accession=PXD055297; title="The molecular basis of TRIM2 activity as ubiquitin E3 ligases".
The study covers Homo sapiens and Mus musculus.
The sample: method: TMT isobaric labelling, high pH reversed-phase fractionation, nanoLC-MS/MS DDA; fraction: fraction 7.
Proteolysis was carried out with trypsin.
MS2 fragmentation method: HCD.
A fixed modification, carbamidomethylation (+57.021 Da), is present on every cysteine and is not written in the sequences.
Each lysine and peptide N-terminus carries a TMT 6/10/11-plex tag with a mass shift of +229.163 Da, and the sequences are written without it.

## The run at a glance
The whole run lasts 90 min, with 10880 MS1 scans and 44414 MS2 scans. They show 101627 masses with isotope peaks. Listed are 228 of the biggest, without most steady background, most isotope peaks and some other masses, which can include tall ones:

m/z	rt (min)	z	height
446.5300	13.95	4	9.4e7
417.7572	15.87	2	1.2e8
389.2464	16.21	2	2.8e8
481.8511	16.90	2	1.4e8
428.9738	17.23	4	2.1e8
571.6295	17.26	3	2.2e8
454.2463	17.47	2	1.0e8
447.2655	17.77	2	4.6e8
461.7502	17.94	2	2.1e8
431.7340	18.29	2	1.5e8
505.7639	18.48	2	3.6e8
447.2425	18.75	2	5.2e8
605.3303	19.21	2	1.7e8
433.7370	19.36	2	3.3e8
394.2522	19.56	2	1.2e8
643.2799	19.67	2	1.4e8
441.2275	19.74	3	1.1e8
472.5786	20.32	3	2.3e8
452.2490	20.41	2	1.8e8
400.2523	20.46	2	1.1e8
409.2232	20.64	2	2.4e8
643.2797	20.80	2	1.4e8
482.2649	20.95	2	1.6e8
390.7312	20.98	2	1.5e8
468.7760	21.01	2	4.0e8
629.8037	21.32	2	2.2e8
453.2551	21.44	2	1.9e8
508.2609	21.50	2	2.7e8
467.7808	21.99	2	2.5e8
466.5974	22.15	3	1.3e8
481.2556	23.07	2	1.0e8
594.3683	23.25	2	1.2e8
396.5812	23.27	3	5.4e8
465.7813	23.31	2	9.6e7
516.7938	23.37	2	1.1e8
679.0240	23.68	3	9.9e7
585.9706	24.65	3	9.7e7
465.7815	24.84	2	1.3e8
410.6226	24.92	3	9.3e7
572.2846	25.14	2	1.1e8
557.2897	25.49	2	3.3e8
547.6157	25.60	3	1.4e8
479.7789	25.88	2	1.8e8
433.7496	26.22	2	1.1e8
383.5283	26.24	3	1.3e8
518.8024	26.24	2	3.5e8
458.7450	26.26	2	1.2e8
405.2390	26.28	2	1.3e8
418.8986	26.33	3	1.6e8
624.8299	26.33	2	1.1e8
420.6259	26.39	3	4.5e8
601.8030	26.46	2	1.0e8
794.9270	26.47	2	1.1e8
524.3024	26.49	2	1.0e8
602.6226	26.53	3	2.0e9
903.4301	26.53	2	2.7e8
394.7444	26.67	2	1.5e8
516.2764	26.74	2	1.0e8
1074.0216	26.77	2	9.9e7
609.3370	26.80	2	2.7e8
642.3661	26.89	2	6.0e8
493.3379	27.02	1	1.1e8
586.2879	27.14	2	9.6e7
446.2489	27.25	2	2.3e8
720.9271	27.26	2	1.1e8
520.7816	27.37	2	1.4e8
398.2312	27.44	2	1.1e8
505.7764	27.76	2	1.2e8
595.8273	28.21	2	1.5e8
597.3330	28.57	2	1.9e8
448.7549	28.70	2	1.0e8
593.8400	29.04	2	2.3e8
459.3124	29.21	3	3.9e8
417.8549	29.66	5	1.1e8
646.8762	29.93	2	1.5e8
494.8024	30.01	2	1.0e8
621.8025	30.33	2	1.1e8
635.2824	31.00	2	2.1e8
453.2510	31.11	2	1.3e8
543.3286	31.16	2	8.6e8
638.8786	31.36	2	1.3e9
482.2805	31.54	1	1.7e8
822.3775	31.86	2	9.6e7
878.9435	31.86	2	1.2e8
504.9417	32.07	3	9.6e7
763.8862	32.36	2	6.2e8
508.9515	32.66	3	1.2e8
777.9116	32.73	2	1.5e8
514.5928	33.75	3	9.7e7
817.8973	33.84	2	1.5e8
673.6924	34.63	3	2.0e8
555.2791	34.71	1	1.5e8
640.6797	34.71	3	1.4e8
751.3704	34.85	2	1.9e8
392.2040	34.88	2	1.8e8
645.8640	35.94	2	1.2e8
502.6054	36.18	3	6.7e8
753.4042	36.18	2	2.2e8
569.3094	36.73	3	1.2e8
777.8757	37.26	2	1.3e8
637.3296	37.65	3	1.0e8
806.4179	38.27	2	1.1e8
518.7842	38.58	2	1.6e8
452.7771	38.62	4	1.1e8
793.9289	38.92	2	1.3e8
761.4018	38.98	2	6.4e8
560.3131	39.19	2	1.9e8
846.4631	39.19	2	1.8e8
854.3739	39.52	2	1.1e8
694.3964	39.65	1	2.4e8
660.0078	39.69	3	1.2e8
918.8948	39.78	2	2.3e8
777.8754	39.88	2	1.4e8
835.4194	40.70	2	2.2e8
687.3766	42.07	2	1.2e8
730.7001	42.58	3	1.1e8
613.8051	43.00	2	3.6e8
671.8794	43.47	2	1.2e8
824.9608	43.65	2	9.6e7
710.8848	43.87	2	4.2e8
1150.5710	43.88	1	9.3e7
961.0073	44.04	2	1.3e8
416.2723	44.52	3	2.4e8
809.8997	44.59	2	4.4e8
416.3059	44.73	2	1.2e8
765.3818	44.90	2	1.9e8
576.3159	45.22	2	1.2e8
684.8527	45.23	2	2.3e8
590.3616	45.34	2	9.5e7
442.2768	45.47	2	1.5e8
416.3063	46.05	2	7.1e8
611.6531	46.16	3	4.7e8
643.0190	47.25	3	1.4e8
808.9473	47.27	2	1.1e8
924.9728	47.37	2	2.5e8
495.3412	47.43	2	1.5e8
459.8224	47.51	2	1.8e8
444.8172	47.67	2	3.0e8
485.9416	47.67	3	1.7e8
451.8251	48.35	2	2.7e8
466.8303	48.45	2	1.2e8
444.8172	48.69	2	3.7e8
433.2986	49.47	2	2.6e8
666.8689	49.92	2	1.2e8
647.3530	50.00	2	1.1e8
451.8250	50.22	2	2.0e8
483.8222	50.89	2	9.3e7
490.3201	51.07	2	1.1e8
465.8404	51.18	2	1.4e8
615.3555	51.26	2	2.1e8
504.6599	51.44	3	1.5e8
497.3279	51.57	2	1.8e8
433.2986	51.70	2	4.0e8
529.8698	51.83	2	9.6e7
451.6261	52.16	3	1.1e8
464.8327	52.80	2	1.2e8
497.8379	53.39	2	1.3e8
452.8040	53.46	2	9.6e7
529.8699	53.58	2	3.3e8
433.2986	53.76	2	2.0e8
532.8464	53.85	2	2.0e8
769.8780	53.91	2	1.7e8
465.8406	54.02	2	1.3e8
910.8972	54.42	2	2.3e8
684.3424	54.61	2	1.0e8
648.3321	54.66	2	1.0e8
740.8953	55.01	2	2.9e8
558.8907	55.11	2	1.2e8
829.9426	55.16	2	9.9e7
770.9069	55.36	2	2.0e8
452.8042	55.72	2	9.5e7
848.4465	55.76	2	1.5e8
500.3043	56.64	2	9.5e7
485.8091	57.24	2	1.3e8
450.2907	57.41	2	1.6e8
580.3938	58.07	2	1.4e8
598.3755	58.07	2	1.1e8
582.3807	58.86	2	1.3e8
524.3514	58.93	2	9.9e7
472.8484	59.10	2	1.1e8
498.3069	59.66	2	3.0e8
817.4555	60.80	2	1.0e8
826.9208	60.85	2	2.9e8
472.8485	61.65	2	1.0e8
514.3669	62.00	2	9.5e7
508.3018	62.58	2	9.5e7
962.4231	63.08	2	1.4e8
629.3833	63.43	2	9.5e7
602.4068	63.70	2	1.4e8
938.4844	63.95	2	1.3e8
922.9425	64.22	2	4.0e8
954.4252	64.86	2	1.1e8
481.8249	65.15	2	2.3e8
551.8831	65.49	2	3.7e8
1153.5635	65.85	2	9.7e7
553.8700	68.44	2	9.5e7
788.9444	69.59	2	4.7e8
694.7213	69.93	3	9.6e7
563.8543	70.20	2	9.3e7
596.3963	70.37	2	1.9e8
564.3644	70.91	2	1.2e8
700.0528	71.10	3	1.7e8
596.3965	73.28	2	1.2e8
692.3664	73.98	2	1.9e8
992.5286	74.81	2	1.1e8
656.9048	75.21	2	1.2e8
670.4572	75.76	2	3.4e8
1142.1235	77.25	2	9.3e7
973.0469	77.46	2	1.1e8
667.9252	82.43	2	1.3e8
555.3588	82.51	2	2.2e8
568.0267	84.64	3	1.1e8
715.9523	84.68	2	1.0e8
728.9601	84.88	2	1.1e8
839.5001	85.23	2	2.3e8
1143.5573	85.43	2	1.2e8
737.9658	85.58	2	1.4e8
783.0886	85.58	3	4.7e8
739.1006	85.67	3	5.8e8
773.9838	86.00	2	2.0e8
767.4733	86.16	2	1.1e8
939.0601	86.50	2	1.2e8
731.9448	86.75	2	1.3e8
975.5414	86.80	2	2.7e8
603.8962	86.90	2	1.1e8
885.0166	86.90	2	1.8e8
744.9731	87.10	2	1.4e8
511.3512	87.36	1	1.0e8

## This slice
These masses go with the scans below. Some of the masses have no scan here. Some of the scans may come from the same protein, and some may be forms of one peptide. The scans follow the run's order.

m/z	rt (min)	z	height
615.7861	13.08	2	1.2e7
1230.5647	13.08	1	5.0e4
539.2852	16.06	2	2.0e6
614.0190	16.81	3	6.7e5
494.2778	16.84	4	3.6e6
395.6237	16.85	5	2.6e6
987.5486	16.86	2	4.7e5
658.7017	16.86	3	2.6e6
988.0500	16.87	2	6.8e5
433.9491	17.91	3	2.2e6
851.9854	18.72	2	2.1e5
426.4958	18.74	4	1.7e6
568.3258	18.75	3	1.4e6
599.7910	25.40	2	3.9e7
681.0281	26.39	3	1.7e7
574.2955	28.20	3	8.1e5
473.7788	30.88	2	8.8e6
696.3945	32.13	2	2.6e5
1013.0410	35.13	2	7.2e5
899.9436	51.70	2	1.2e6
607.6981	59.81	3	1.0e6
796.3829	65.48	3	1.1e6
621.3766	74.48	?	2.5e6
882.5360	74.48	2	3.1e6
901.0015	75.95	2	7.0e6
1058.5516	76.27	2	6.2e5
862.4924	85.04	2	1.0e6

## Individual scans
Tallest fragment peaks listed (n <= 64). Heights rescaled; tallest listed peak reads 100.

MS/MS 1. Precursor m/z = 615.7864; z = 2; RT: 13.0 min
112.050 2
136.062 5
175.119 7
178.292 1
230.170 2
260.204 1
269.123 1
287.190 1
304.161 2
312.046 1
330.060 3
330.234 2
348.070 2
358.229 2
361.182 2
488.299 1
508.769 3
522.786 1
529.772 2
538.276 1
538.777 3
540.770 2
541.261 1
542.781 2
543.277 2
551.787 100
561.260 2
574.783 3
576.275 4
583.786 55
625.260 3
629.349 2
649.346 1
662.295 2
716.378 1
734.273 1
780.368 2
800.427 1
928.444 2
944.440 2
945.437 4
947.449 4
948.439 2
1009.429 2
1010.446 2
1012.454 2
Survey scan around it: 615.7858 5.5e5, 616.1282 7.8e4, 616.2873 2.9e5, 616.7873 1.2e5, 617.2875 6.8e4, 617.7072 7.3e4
Labelled peaks: 175.119: y1; 304.161: y2; 625.260: y5; 287.190: b1; 358.229: b2; 780.368: b6; 561.260: y5-CH4SO; 629.349: b5-CH4SO; 716.378: b6-CH4SO; 330.234: a2; 583.786: precursor-CH4SO²⁺; 230.170: whole tag
ID: GAM[+15.9949]TSSM[+15.9949]ER - 90%

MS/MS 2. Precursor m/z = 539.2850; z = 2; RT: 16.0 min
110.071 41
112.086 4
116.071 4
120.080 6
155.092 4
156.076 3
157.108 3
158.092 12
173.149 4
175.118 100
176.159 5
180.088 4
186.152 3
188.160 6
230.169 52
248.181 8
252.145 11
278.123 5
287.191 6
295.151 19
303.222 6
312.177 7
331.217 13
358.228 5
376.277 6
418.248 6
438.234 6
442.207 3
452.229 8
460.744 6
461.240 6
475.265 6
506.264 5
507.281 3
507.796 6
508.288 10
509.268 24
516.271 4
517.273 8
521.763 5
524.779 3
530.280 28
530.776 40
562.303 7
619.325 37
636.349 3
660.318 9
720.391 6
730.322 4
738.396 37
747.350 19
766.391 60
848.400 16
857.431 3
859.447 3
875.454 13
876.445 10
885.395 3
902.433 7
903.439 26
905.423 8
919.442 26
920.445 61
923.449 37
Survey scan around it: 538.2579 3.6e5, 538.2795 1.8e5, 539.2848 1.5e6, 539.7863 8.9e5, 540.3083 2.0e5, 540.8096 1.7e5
Labelled peaks: 175.118: y1; 312.177: y2; 516.271: y4; 660.318: y6; 747.350: y7; 331.217: b1; 418.248: b2; 475.265: b3; 562.303: b4; 619.325: b5; 766.391: b6; 903.439: b7; 452.229: b7²⁺; 157.108: y1-H2O; 158.092: y1-NH3; 295.151: y2-NH3; 730.322: y7-NH3; 303.222: a1; 738.396: a6; 875.454: a7; 530.280: precursor-H2O²⁺; 530.776: precursor-NH3²⁺; 110.071: imm. H; 112.086: imm. R-NH3; 120.080: imm. F; 230.169: whole tag
ID: TSGSGFHR - 99%

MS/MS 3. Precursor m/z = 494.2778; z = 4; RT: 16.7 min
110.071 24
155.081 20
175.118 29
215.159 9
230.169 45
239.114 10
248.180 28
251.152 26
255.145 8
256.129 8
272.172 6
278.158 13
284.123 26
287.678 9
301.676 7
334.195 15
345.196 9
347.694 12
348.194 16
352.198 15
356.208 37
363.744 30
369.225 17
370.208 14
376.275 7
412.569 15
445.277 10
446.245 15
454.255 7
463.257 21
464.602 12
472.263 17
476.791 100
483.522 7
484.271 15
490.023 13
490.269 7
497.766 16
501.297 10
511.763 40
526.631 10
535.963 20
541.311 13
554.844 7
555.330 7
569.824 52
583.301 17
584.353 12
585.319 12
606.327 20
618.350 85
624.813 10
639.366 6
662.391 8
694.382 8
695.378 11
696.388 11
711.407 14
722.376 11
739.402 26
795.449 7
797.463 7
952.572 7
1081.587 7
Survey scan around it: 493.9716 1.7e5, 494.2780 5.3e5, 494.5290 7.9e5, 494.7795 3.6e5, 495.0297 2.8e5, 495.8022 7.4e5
Labelled peaks: 175.118: y1; 272.172: y2; 369.225: y3; 363.744: y4²⁺; 952.572: y6; 476.791: y6²⁺; 541.311: y7²⁺; 569.824: y8²⁺; 618.350: y9²⁺; 412.569: y9³⁺; 501.297: b2; 251.152: b2²⁺; 301.676: b3²⁺; 739.402: b4; 370.208: b4²⁺; 511.763: b7²⁺; 624.813: b9²⁺; 535.963: b10³⁺; 255.145: y2-NH3; 352.198: y3-NH3; 484.271: b2-NH3; 585.319: b3-NH3; 722.376: b4-NH3; 711.407: a4; 490.023: precursor-NH3⁴⁺; 155.081: int(PG); 239.114: int(TH); 284.123: int(PGE); 110.071: imm. H; 230.169: whole tag; 490.269: precursor-NH3⁴⁺ isotope
ID: RDTHPGEPEKPPR - 95%

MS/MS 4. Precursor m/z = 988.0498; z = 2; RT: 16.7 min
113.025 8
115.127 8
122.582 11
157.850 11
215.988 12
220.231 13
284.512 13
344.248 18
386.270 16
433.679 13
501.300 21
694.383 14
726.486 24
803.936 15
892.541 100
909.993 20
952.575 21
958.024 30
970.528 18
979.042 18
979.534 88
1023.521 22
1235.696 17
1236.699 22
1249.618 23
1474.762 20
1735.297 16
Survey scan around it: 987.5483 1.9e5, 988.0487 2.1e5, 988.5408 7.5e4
Labelled peaks: 726.486: y4; 952.575: y6; 1235.696: y9; 386.270: b1; 501.300: b2; 979.042: precursor-NH3²⁺; 1236.699: y9 isotope
ID: RDTHPGEPEKPPR selected as M+1 - 85%

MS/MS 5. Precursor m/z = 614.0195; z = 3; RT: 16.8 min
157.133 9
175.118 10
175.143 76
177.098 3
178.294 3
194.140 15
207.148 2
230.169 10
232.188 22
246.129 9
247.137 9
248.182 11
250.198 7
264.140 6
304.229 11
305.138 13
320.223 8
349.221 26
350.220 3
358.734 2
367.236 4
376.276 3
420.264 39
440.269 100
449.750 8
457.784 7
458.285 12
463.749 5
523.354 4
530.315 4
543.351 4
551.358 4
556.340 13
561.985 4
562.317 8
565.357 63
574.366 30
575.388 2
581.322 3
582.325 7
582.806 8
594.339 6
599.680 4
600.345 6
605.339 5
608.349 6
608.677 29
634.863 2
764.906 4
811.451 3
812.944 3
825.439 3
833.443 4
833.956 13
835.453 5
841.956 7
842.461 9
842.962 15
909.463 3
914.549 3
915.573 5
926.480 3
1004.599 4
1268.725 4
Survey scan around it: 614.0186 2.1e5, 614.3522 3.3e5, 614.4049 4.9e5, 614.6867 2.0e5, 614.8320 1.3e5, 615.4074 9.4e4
Labelled peaks: no ion series assigned
ID: unknown

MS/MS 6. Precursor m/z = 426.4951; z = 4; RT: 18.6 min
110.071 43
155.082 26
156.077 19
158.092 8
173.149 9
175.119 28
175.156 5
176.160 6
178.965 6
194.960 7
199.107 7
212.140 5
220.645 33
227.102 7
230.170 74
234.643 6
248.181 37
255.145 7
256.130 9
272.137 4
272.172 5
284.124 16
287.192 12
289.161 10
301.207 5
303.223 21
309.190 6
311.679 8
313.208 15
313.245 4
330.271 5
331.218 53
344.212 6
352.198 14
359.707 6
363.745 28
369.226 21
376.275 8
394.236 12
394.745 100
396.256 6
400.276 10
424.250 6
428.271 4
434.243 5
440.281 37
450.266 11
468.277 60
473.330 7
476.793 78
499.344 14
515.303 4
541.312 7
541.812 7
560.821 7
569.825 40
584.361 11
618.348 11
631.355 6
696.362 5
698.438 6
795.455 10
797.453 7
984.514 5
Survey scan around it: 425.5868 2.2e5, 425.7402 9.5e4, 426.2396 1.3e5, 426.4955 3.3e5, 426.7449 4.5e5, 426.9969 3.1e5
Compared with scan 3, this peptide measures about 271.13 Da lighter. Recurring here: that scan's y1, y2, y3, y4²⁺, y6²⁺, y7²⁺, y8²⁺ and y9²⁺. Shifted by that mass, divided by the ion's charge: that scan's b4 to 468.277 (b2 here), b4²⁺ to 234.643 (b2²⁺ here).
Labelled peaks: 175.119: y1; 272.172: y2; 369.226: y3; 363.745: y4²⁺; 428.271: y5²⁺; 476.793: y6²⁺; 541.312: y7²⁺; 569.825: y8²⁺; 618.348: y9²⁺; 331.218: b1; 468.277: b2; 234.643: b2²⁺; 311.679: b4²⁺; 158.092: y1-NH3; 255.145: y2-NH3; 352.198: y3-NH3; 560.821: y8-H2O²⁺; 450.266: b2-H2O; 303.223: a1; 440.281: a2; 155.082: int(PG); 199.107: int(EP-CO); 227.102: int(EP); 284.124: int(PGE); 584.361: int(PEK); 110.071: imm. H; 230.170: whole tag; 541.812: y7²⁺ isotope
ID: THPGEPEKPPR - 99%

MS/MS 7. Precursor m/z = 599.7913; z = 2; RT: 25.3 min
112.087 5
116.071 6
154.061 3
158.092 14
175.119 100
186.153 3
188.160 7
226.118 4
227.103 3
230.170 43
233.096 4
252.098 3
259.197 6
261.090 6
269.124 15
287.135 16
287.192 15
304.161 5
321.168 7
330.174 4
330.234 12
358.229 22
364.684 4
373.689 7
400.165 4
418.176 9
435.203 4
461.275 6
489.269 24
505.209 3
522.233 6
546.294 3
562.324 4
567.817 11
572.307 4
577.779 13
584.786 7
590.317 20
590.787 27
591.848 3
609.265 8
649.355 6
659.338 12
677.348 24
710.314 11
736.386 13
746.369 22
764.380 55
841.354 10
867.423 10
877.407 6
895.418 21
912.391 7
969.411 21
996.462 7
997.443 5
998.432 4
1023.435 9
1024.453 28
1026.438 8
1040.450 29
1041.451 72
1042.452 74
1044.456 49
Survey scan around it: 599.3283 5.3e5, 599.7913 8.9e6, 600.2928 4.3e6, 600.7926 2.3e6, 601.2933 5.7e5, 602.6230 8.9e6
Relative to scan 1, the neutral mass is about 31.99 Da lighter. Shared peaks include that scan's b1, b2, y1 and y2.
Labelled peaks: 175.119: y1; 304.161: y2; 435.203: y3; 522.233: y4; 609.265: y5; 710.314: y6; 841.354: y7; 912.391: y8; 287.192: b1; 358.229: b2; 489.269: b3; 590.317: b4; 677.348: b5; 764.380: b6; 895.418: b7; 158.092: y1-NH3; 287.135: y2-NH3; 418.176: y3-NH3; 505.209: y4-NH3; 572.307: b4-H2O; 659.338: b5-H2O; 746.369: b6-H2O; 877.407: b7-H2O; 259.197: a1; 330.234: a2; 461.275: a3; 562.324: a4; 649.355: a5; 736.386: a6; 867.423: a7; 590.787: precursor-H2O²⁺; 233.096: int(MT); 261.090: int(ME); 112.087: imm. R-NH3; 230.170: whole tag
ID: GAMTSSMER - 99%

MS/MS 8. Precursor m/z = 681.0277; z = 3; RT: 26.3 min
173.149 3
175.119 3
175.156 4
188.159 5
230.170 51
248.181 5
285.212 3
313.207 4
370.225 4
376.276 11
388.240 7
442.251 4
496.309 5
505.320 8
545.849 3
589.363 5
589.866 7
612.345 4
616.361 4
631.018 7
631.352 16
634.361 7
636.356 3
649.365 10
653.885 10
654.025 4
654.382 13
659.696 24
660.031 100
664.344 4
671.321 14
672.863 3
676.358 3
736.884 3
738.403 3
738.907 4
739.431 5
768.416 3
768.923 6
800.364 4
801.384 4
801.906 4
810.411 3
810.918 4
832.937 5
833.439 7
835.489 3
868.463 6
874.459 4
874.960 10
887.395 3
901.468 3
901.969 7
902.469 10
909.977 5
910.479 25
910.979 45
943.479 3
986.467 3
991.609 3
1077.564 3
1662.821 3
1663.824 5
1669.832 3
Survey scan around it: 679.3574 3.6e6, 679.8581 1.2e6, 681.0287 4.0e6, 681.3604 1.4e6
Labelled peaks: 376.276: y1; 505.320: y2; 634.361: y3; 991.609: y4; 496.309: y4²⁺; 545.849: y5²⁺; 589.363: y6²⁺; 653.885: y7²⁺; 768.416: y9²⁺; 832.937: y10²⁺; 616.361: y3-H2O; 442.251: b2-CH4SO; 671.321: b4-CH4SO; 800.364: b5-CH4SO; 887.395: b6-CH4SO; 986.467: b7-CH4SO; 659.696: precursor-CH4SO³⁺; 230.170: whole tag; 589.866: y6²⁺ isotope; 654.382: y7²⁺ isotope; 833.439: y10²⁺ isotope
ID: M[+15.9949]ENDESVKEEK - 90%

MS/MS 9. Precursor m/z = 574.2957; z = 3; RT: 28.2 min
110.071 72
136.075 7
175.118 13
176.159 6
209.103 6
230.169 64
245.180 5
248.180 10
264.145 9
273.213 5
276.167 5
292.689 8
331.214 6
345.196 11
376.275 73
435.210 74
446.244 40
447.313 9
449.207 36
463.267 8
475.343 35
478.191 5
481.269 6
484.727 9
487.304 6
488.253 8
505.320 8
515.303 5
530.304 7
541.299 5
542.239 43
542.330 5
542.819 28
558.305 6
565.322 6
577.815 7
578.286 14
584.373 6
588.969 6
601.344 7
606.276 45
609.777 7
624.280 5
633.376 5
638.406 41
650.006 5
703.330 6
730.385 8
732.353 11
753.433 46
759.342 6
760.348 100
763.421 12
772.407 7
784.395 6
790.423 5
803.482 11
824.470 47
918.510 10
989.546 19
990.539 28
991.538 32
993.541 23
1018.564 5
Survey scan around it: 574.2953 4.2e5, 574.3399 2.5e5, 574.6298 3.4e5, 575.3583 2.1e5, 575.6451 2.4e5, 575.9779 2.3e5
Labelled peaks: 376.275: y1; 475.343: y2; 638.406: y3; 753.433: y4; 824.470: y5; 481.269: y6²⁺; 558.305: y8²⁺; 331.214: b1; 446.244: b2; 606.276: b3; 703.330: b4; 760.348: b5; 449.207: b6²⁺; 484.727: b7²⁺; 542.239: b8²⁺; 578.286: a3; 732.353: a5; 209.103: int(HA); 110.071: imm. H; 136.075: imm. Y; 230.169: whole tag
ID: TDCPGHADYVK - 99%

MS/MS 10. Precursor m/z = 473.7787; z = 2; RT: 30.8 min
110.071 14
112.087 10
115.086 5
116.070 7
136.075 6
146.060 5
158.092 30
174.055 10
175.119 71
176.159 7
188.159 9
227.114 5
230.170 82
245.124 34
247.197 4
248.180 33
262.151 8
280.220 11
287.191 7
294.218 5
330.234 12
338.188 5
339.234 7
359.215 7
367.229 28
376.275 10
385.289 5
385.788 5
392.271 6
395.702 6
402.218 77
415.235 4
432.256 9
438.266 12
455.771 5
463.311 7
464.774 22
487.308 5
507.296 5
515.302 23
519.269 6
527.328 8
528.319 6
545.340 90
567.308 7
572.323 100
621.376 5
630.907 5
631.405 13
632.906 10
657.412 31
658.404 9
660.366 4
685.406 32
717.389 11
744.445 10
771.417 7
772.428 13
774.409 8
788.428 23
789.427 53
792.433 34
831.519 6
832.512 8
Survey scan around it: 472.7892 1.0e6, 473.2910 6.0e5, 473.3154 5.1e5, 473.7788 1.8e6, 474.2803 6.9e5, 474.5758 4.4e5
Labelled peaks: 175.119: y1; 262.151: y2; 432.256: y4; 545.340: y5; 660.366: y6; 287.191: b1; 402.218: b2; 515.302: b3; 572.323: b4; 685.406: b5; 158.092: y1-NH3; 245.124: y2-NH3; 527.328: y5-H2O; 487.308: a3; 657.412: a5; 464.774: precursor-H2O²⁺; 112.087: imm. R-NH3; 230.170: whole tag
ID: GDIGLSR - 65%; or GDLGLSR - 35%
These differ only by I and L, which have the same mass.

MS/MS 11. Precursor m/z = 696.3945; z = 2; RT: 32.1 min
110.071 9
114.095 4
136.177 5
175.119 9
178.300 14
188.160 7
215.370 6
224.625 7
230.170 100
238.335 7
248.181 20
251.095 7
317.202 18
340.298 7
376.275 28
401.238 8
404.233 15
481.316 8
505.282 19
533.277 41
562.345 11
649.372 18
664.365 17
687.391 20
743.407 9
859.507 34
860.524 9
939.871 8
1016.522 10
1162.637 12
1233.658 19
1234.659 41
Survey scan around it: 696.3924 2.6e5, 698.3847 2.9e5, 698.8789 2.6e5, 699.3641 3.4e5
Labelled peaks: 376.275: y1; 562.345: y3; 649.372: y4; 859.507: y6; 317.202: b1; 404.233: b2; 533.277: b3; 743.407: b5; 505.282: a3; 687.391: precursor-H2O²⁺; 230.170: whole tag
ID: SSEPLSGEK - 99%

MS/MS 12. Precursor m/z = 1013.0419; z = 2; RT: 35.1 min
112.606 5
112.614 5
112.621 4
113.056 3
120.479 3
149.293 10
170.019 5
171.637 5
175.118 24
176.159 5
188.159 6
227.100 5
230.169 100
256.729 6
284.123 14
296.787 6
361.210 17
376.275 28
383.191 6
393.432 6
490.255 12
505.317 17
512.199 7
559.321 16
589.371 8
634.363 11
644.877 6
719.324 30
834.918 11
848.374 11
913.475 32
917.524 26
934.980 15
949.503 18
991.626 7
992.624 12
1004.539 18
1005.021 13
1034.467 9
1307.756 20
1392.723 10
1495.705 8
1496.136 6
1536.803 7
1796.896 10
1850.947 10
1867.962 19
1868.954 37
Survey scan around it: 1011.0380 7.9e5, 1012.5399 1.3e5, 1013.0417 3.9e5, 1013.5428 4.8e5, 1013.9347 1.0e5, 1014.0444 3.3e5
Relative to scan 8, the neutral mass is about 15.99 Da lighter. The peaks in common include scan 8's y1, y2, y3, y4 and y6²⁺.
Labelled peaks: 376.275: y1; 505.317: y2; 634.363: y3; 991.626: y4; 589.371: y6²⁺; 361.210: b1; 490.255: b2; 719.324: b4; 848.374: b5; 1034.467: b7; 644.877: y7-H2O²⁺; 1004.539: precursor-NH3²⁺; 230.169: whole tag
ID: MENDESVKEEK - 99%

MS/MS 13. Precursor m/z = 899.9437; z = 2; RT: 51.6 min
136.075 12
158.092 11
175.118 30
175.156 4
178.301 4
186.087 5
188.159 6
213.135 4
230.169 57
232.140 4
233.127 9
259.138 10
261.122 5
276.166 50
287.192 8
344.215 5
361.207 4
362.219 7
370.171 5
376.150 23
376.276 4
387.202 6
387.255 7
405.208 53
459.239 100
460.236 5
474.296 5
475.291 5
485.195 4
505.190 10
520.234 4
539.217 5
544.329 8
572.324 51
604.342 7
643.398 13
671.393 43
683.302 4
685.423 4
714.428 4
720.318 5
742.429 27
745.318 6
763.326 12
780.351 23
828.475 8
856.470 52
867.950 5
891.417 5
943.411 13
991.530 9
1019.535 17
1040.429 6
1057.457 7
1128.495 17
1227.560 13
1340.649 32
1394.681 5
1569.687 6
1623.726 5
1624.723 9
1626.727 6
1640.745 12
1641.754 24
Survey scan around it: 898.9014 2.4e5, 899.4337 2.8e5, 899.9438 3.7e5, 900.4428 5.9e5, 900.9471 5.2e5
Labelled peaks: 175.118: y1; 276.166: y2; 405.208: y3; 520.234: y4; 683.302: y5; 780.351: y6; 943.411: y7; 1057.457: y8; 1128.495: y9; 1227.560: y10; 1340.649: y11; 287.192: b1; 344.215: b2; 459.239: b3; 572.324: b4; 671.393: b5; 742.429: b6; 856.470: b7; 1019.535: b8; 1394.681: b11; 158.092: y1-NH3; 259.138: y2-NH3; 387.202: y3-H2O; 763.326: y6-NH3; 1040.429: y8-NH3; 544.329: a4; 643.398: a5; 828.475: a7; 186.087: int(AN); 233.127: int(YP-CO); 261.122: int(YP); 376.150: int(PYD); 505.190: int(PYDE); 539.217: int(YPYD); 136.075: imm. Y; 230.169: whole tag
ID: GGDLVANYPYDETR - 99%

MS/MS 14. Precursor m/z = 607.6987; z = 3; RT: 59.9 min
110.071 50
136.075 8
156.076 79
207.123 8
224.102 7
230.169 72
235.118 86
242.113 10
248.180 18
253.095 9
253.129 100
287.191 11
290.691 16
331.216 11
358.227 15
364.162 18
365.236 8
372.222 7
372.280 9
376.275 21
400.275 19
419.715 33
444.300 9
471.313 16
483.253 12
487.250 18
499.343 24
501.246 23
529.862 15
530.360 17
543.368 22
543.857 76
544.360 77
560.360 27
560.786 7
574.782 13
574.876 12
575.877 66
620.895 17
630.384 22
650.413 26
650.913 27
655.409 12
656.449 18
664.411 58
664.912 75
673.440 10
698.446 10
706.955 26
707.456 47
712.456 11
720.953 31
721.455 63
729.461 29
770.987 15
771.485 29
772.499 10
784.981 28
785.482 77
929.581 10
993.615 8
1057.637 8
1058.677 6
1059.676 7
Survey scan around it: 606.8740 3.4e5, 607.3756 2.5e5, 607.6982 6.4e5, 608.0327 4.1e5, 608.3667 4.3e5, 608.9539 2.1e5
Labelled peaks: 156.076: y1; 253.129: y2; 287.191: b1; 400.275: b2; 499.343: b3; 630.384: b4; 543.857: b6²⁺; 620.895: b8²⁺; 664.411: b9²⁺; 720.953: b10²⁺; 784.981: b11²⁺; 235.118: y2-H2O; 364.162: y3-NH3; 655.409: b9-H2O²⁺; 372.280: a2; 224.102: int(PGS-H2O); 242.113: int(PGS); 483.253: int(PGSIQ); 110.071: imm. H; 230.169: whole tag; 544.360: b6²⁺ isotope; 664.912: b9²⁺ isotope
ID: GLVMVKPGSIQPH - 99%

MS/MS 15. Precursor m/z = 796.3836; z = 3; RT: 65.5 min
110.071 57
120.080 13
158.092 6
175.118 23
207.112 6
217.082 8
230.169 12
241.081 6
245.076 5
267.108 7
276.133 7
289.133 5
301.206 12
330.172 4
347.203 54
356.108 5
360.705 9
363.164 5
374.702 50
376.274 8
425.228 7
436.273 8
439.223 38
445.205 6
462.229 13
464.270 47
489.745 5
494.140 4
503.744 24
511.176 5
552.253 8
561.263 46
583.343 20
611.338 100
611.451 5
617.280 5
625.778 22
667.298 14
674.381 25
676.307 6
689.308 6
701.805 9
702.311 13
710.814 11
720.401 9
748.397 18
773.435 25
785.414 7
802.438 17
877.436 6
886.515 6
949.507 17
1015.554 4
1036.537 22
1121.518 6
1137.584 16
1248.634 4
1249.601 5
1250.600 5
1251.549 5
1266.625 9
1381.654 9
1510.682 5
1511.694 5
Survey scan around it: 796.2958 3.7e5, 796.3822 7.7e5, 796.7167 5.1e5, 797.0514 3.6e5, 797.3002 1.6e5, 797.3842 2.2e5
Labelled peaks: 175.118: y1; 347.203: y3; 462.229: y4; 674.381: y6; 802.438: y7; 949.507: y8; 1036.537: y9; 1137.584: y10; 1266.625: y11; 1381.654: y12; 301.206: b1; 464.270: b2; 611.338: b3; 748.397: b4; 374.702: b4²⁺; 877.436: b5; 439.223: b5²⁺; 503.744: b6²⁺; 561.263: b7²⁺; 625.778: b8²⁺; 676.307: b9²⁺; 158.092: y1-NH3; 330.172: y3-NH3; 445.205: y4-NH3; 785.414: y7-NH3; 1249.601: y11-NH3; 552.253: b7-H2O²⁺; 667.298: b9-H2O²⁺; 710.814: b10-H2O²⁺; 436.273: a2; 583.343: a3; 720.401: a4; 217.082: int(DT); 245.076: int(ED); 267.108: int(HE); 276.133: int(FQ); 363.164: int(SFQ); 511.176: int(HEED); 110.071: imm. H; 120.080: imm. F; 230.169: whole tag; 1250.600: y11-NH3 isotope
ID: AYFHEEDETSFQLVDTAR - 99%

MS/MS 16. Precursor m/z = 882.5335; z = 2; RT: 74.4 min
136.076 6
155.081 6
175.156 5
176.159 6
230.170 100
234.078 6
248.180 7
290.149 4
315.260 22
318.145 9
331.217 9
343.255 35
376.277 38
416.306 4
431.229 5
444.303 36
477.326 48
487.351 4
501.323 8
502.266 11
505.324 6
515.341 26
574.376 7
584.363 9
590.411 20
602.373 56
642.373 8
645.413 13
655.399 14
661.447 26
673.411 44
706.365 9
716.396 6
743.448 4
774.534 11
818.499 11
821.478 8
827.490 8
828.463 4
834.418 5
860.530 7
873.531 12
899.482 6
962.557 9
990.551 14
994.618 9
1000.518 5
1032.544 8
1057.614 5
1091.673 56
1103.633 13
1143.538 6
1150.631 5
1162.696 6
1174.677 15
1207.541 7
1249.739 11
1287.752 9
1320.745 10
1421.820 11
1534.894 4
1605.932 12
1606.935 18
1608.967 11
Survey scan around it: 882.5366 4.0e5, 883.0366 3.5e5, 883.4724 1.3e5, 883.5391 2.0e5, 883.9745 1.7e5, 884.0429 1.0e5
Labelled peaks: 376.277: y1; 477.326: y2; 590.411: y3; 661.447: y4; 774.534: y5; 994.618: y7; 1091.673: y8; 1162.696: y9; 1249.739: y10; 1421.820: y12; 343.255: b1; 444.303: b2; 515.341: b3; 602.373: b4; 673.411: b5; 827.490: b7; 990.551: b8; 1103.633: b9; 1174.677: b10; 1287.752: b11; 584.363: b4-H2O; 655.399: b5-H2O; 315.260: a1; 416.306: a2; 487.351: a3; 574.376: a4; 645.413: a5; 962.557: a8; 873.531: precursor-H2O²⁺; 155.081: int(PG); 318.145: int(PGY); 431.229: int(PGYL); 502.266: int(PGYLA); 136.076: imm. Y; 230.170: whole tag
ID: LTASAPGYLAITK - 99%

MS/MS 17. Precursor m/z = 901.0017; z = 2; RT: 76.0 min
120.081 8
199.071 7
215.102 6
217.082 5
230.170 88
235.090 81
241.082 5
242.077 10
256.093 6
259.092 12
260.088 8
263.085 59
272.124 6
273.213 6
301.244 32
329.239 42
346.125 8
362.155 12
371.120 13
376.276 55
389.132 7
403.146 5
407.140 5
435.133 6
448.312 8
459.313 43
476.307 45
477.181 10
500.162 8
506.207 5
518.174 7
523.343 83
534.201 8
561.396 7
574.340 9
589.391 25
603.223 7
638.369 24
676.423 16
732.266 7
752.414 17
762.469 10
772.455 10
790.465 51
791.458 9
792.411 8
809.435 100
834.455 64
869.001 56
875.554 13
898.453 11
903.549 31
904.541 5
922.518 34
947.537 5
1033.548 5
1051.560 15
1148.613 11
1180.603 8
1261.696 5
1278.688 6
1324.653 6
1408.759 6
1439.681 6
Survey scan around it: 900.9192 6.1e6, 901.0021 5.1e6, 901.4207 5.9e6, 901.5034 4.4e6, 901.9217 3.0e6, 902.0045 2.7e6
Labelled peaks: 376.276: y1; 898.453: y5; 329.239: b1; 476.307: b2; 589.391: b3; 676.423: b4; 790.465: b5; 903.549: b6; 1278.688: b9; 459.313: y2-CH4SO; 574.340: y3-CH4SO; 834.455: y5-CH4SO; 947.537: y6-CH4SO; 1148.613: y8-CH4SO; 1261.696: y9-CH4SO; 1408.759: y10-CH4SO; 772.455: b5-H2O; 301.244: a1; 448.312: a2; 561.396: a3; 762.469: a5; 875.554: a6; 869.001: precursor-CH4SO²⁺; 120.081: imm. F; 230.170: whole tag
ID: VFISNIPYDM[+15.9949]K - 99%

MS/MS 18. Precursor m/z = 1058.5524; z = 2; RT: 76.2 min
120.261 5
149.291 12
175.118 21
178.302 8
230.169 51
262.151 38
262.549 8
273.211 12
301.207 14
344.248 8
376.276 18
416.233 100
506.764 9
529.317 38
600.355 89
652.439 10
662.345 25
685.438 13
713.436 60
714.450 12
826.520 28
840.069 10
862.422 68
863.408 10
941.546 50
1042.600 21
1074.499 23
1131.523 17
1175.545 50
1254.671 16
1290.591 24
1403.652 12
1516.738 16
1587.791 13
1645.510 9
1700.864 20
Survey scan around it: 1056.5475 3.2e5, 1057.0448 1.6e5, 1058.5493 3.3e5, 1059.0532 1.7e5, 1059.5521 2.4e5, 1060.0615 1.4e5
Labelled peaks: 175.118: y1; 262.151: y2; 662.345: y6; 862.422: y8; 1074.499: y10; 1175.545: y11; 1290.591: y12; 1403.652: y13; 1516.738: y14; 1587.791: y15; 1700.864: y16; 301.207: b1; 416.233: b2; 529.317: b3; 600.355: b4; 713.436: b5; 826.520: b6; 941.546: b7; 1042.600: b8; 1254.671: b10; 273.211: a1; 685.438: a5; 230.169: whole tag
ID: ADLALIDTPDAESIAESR - 99%

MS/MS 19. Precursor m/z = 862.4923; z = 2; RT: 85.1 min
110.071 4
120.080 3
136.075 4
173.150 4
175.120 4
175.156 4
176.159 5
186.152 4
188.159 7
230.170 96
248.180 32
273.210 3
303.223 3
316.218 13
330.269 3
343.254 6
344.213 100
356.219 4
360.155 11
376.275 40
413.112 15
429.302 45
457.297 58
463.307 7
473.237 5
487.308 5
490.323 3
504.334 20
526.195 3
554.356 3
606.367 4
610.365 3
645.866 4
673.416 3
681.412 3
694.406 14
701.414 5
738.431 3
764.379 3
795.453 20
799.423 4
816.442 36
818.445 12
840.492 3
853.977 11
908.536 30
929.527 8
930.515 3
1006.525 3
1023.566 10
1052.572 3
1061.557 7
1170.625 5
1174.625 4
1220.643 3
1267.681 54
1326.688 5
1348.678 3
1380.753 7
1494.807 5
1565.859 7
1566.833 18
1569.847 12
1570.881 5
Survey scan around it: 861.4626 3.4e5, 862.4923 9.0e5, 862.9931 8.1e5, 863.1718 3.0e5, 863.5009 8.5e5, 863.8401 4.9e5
Labelled peaks: 376.275: y1; 504.334: y2; 694.406: y3; 795.453: y4; 908.536: y5; 1023.566: y6; 1170.625: y7; 1267.681: y8; 1380.753: y9; 344.213: b1; 457.297: b2; 554.356: b3; 701.414: b4; 816.442: b5; 929.527: b6; 1220.643: b8; 487.308: y2-NH3; 1006.525: y6-NH3; 799.423: b5-NH3; 316.218: a1; 429.302: a2; 673.416: a4; 853.977: precursor-NH3²⁺; 360.155: int(PFD); 473.237: int(LPFD); 120.080: imm. F; 230.170: whole tag
ID: NLPFDLTW[+3.9949]QK - 90%

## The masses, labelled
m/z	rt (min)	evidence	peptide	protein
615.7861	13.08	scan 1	GAM[+15.9949]TSSM[+15.9949]ER	Myef2
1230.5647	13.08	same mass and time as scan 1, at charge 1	GAM[+15.9949]TSSM[+15.9949]ER	Myef2
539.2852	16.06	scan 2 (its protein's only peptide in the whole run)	TSGSGFHR	Wtap (rests on one peptide)
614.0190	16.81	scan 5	unlabelled	-
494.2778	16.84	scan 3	RDTHPGEPEKPPR	Myef2
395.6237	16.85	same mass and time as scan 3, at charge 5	RDTHPGEPEKPPR	Myef2
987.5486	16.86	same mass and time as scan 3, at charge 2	RDTHPGEPEKPPR	Myef2
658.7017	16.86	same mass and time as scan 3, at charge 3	RDTHPGEPEKPPR	Myef2
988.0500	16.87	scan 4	RDTHPGEPEKPPR selected as M+1	Myef2
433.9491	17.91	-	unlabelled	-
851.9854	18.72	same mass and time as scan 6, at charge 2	THPGEPEKPPR	Myef2
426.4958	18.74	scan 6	THPGEPEKPPR	Myef2
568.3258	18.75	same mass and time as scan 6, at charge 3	THPGEPEKPPR	Myef2
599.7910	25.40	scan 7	GAMTSSMER	Myef2
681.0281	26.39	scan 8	M[+15.9949]ENDESVKEEK	Myef2
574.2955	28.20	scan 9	TDCPGHADYVK	Tufm
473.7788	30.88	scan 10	GDIGLSR (I or L uncertain)	Myef2 (or a close relative)
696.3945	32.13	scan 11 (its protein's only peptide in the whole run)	SSEPLSGEK	Bap1 (rests on one peptide)
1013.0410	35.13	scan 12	MENDESVKEEK	Myef2
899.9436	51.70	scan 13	GGDLVANYPYDETR	Cpe
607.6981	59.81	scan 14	GLVMVKPGSIQPH	Tufm
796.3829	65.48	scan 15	AYFHEEDETSFQLVDTAR	Eif3d
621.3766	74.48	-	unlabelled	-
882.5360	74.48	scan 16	LTASAPGYLAITK	Cpe
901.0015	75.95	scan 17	VFISNIPYDM[+15.9949]K	Myef2
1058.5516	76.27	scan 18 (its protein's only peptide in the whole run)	ADLALIDTPDAESIAESR	Mpdz (rests on one peptide)
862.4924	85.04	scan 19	NLPFDLTW[+3.9949]QK	Myef2

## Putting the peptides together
- Scans 1, 3, 4, 6, 7, 8, 10, 12, 17 and 19: 7 peptides of Myelin expression factor 2 (Myef2, Q8C854). These scans cover residues 25-37, 45-55, 93-103, 398-406, 411-417 and 520-529 of its 591 residues. 1 of the peptides could also come from a close relative.
- Scans 9 and 14: 2 peptides of Elongation factor Tu, mitochondrial (Tufm, Q8BFR5). These scans cover residues 125-135 and 337-349 of its 452 residues.
- Scans 13 and 16: 2 peptides of Carboxypeptidase E (Cpe, Q00493). These scans cover residues 249-262 and 421-433 of its 476 residues.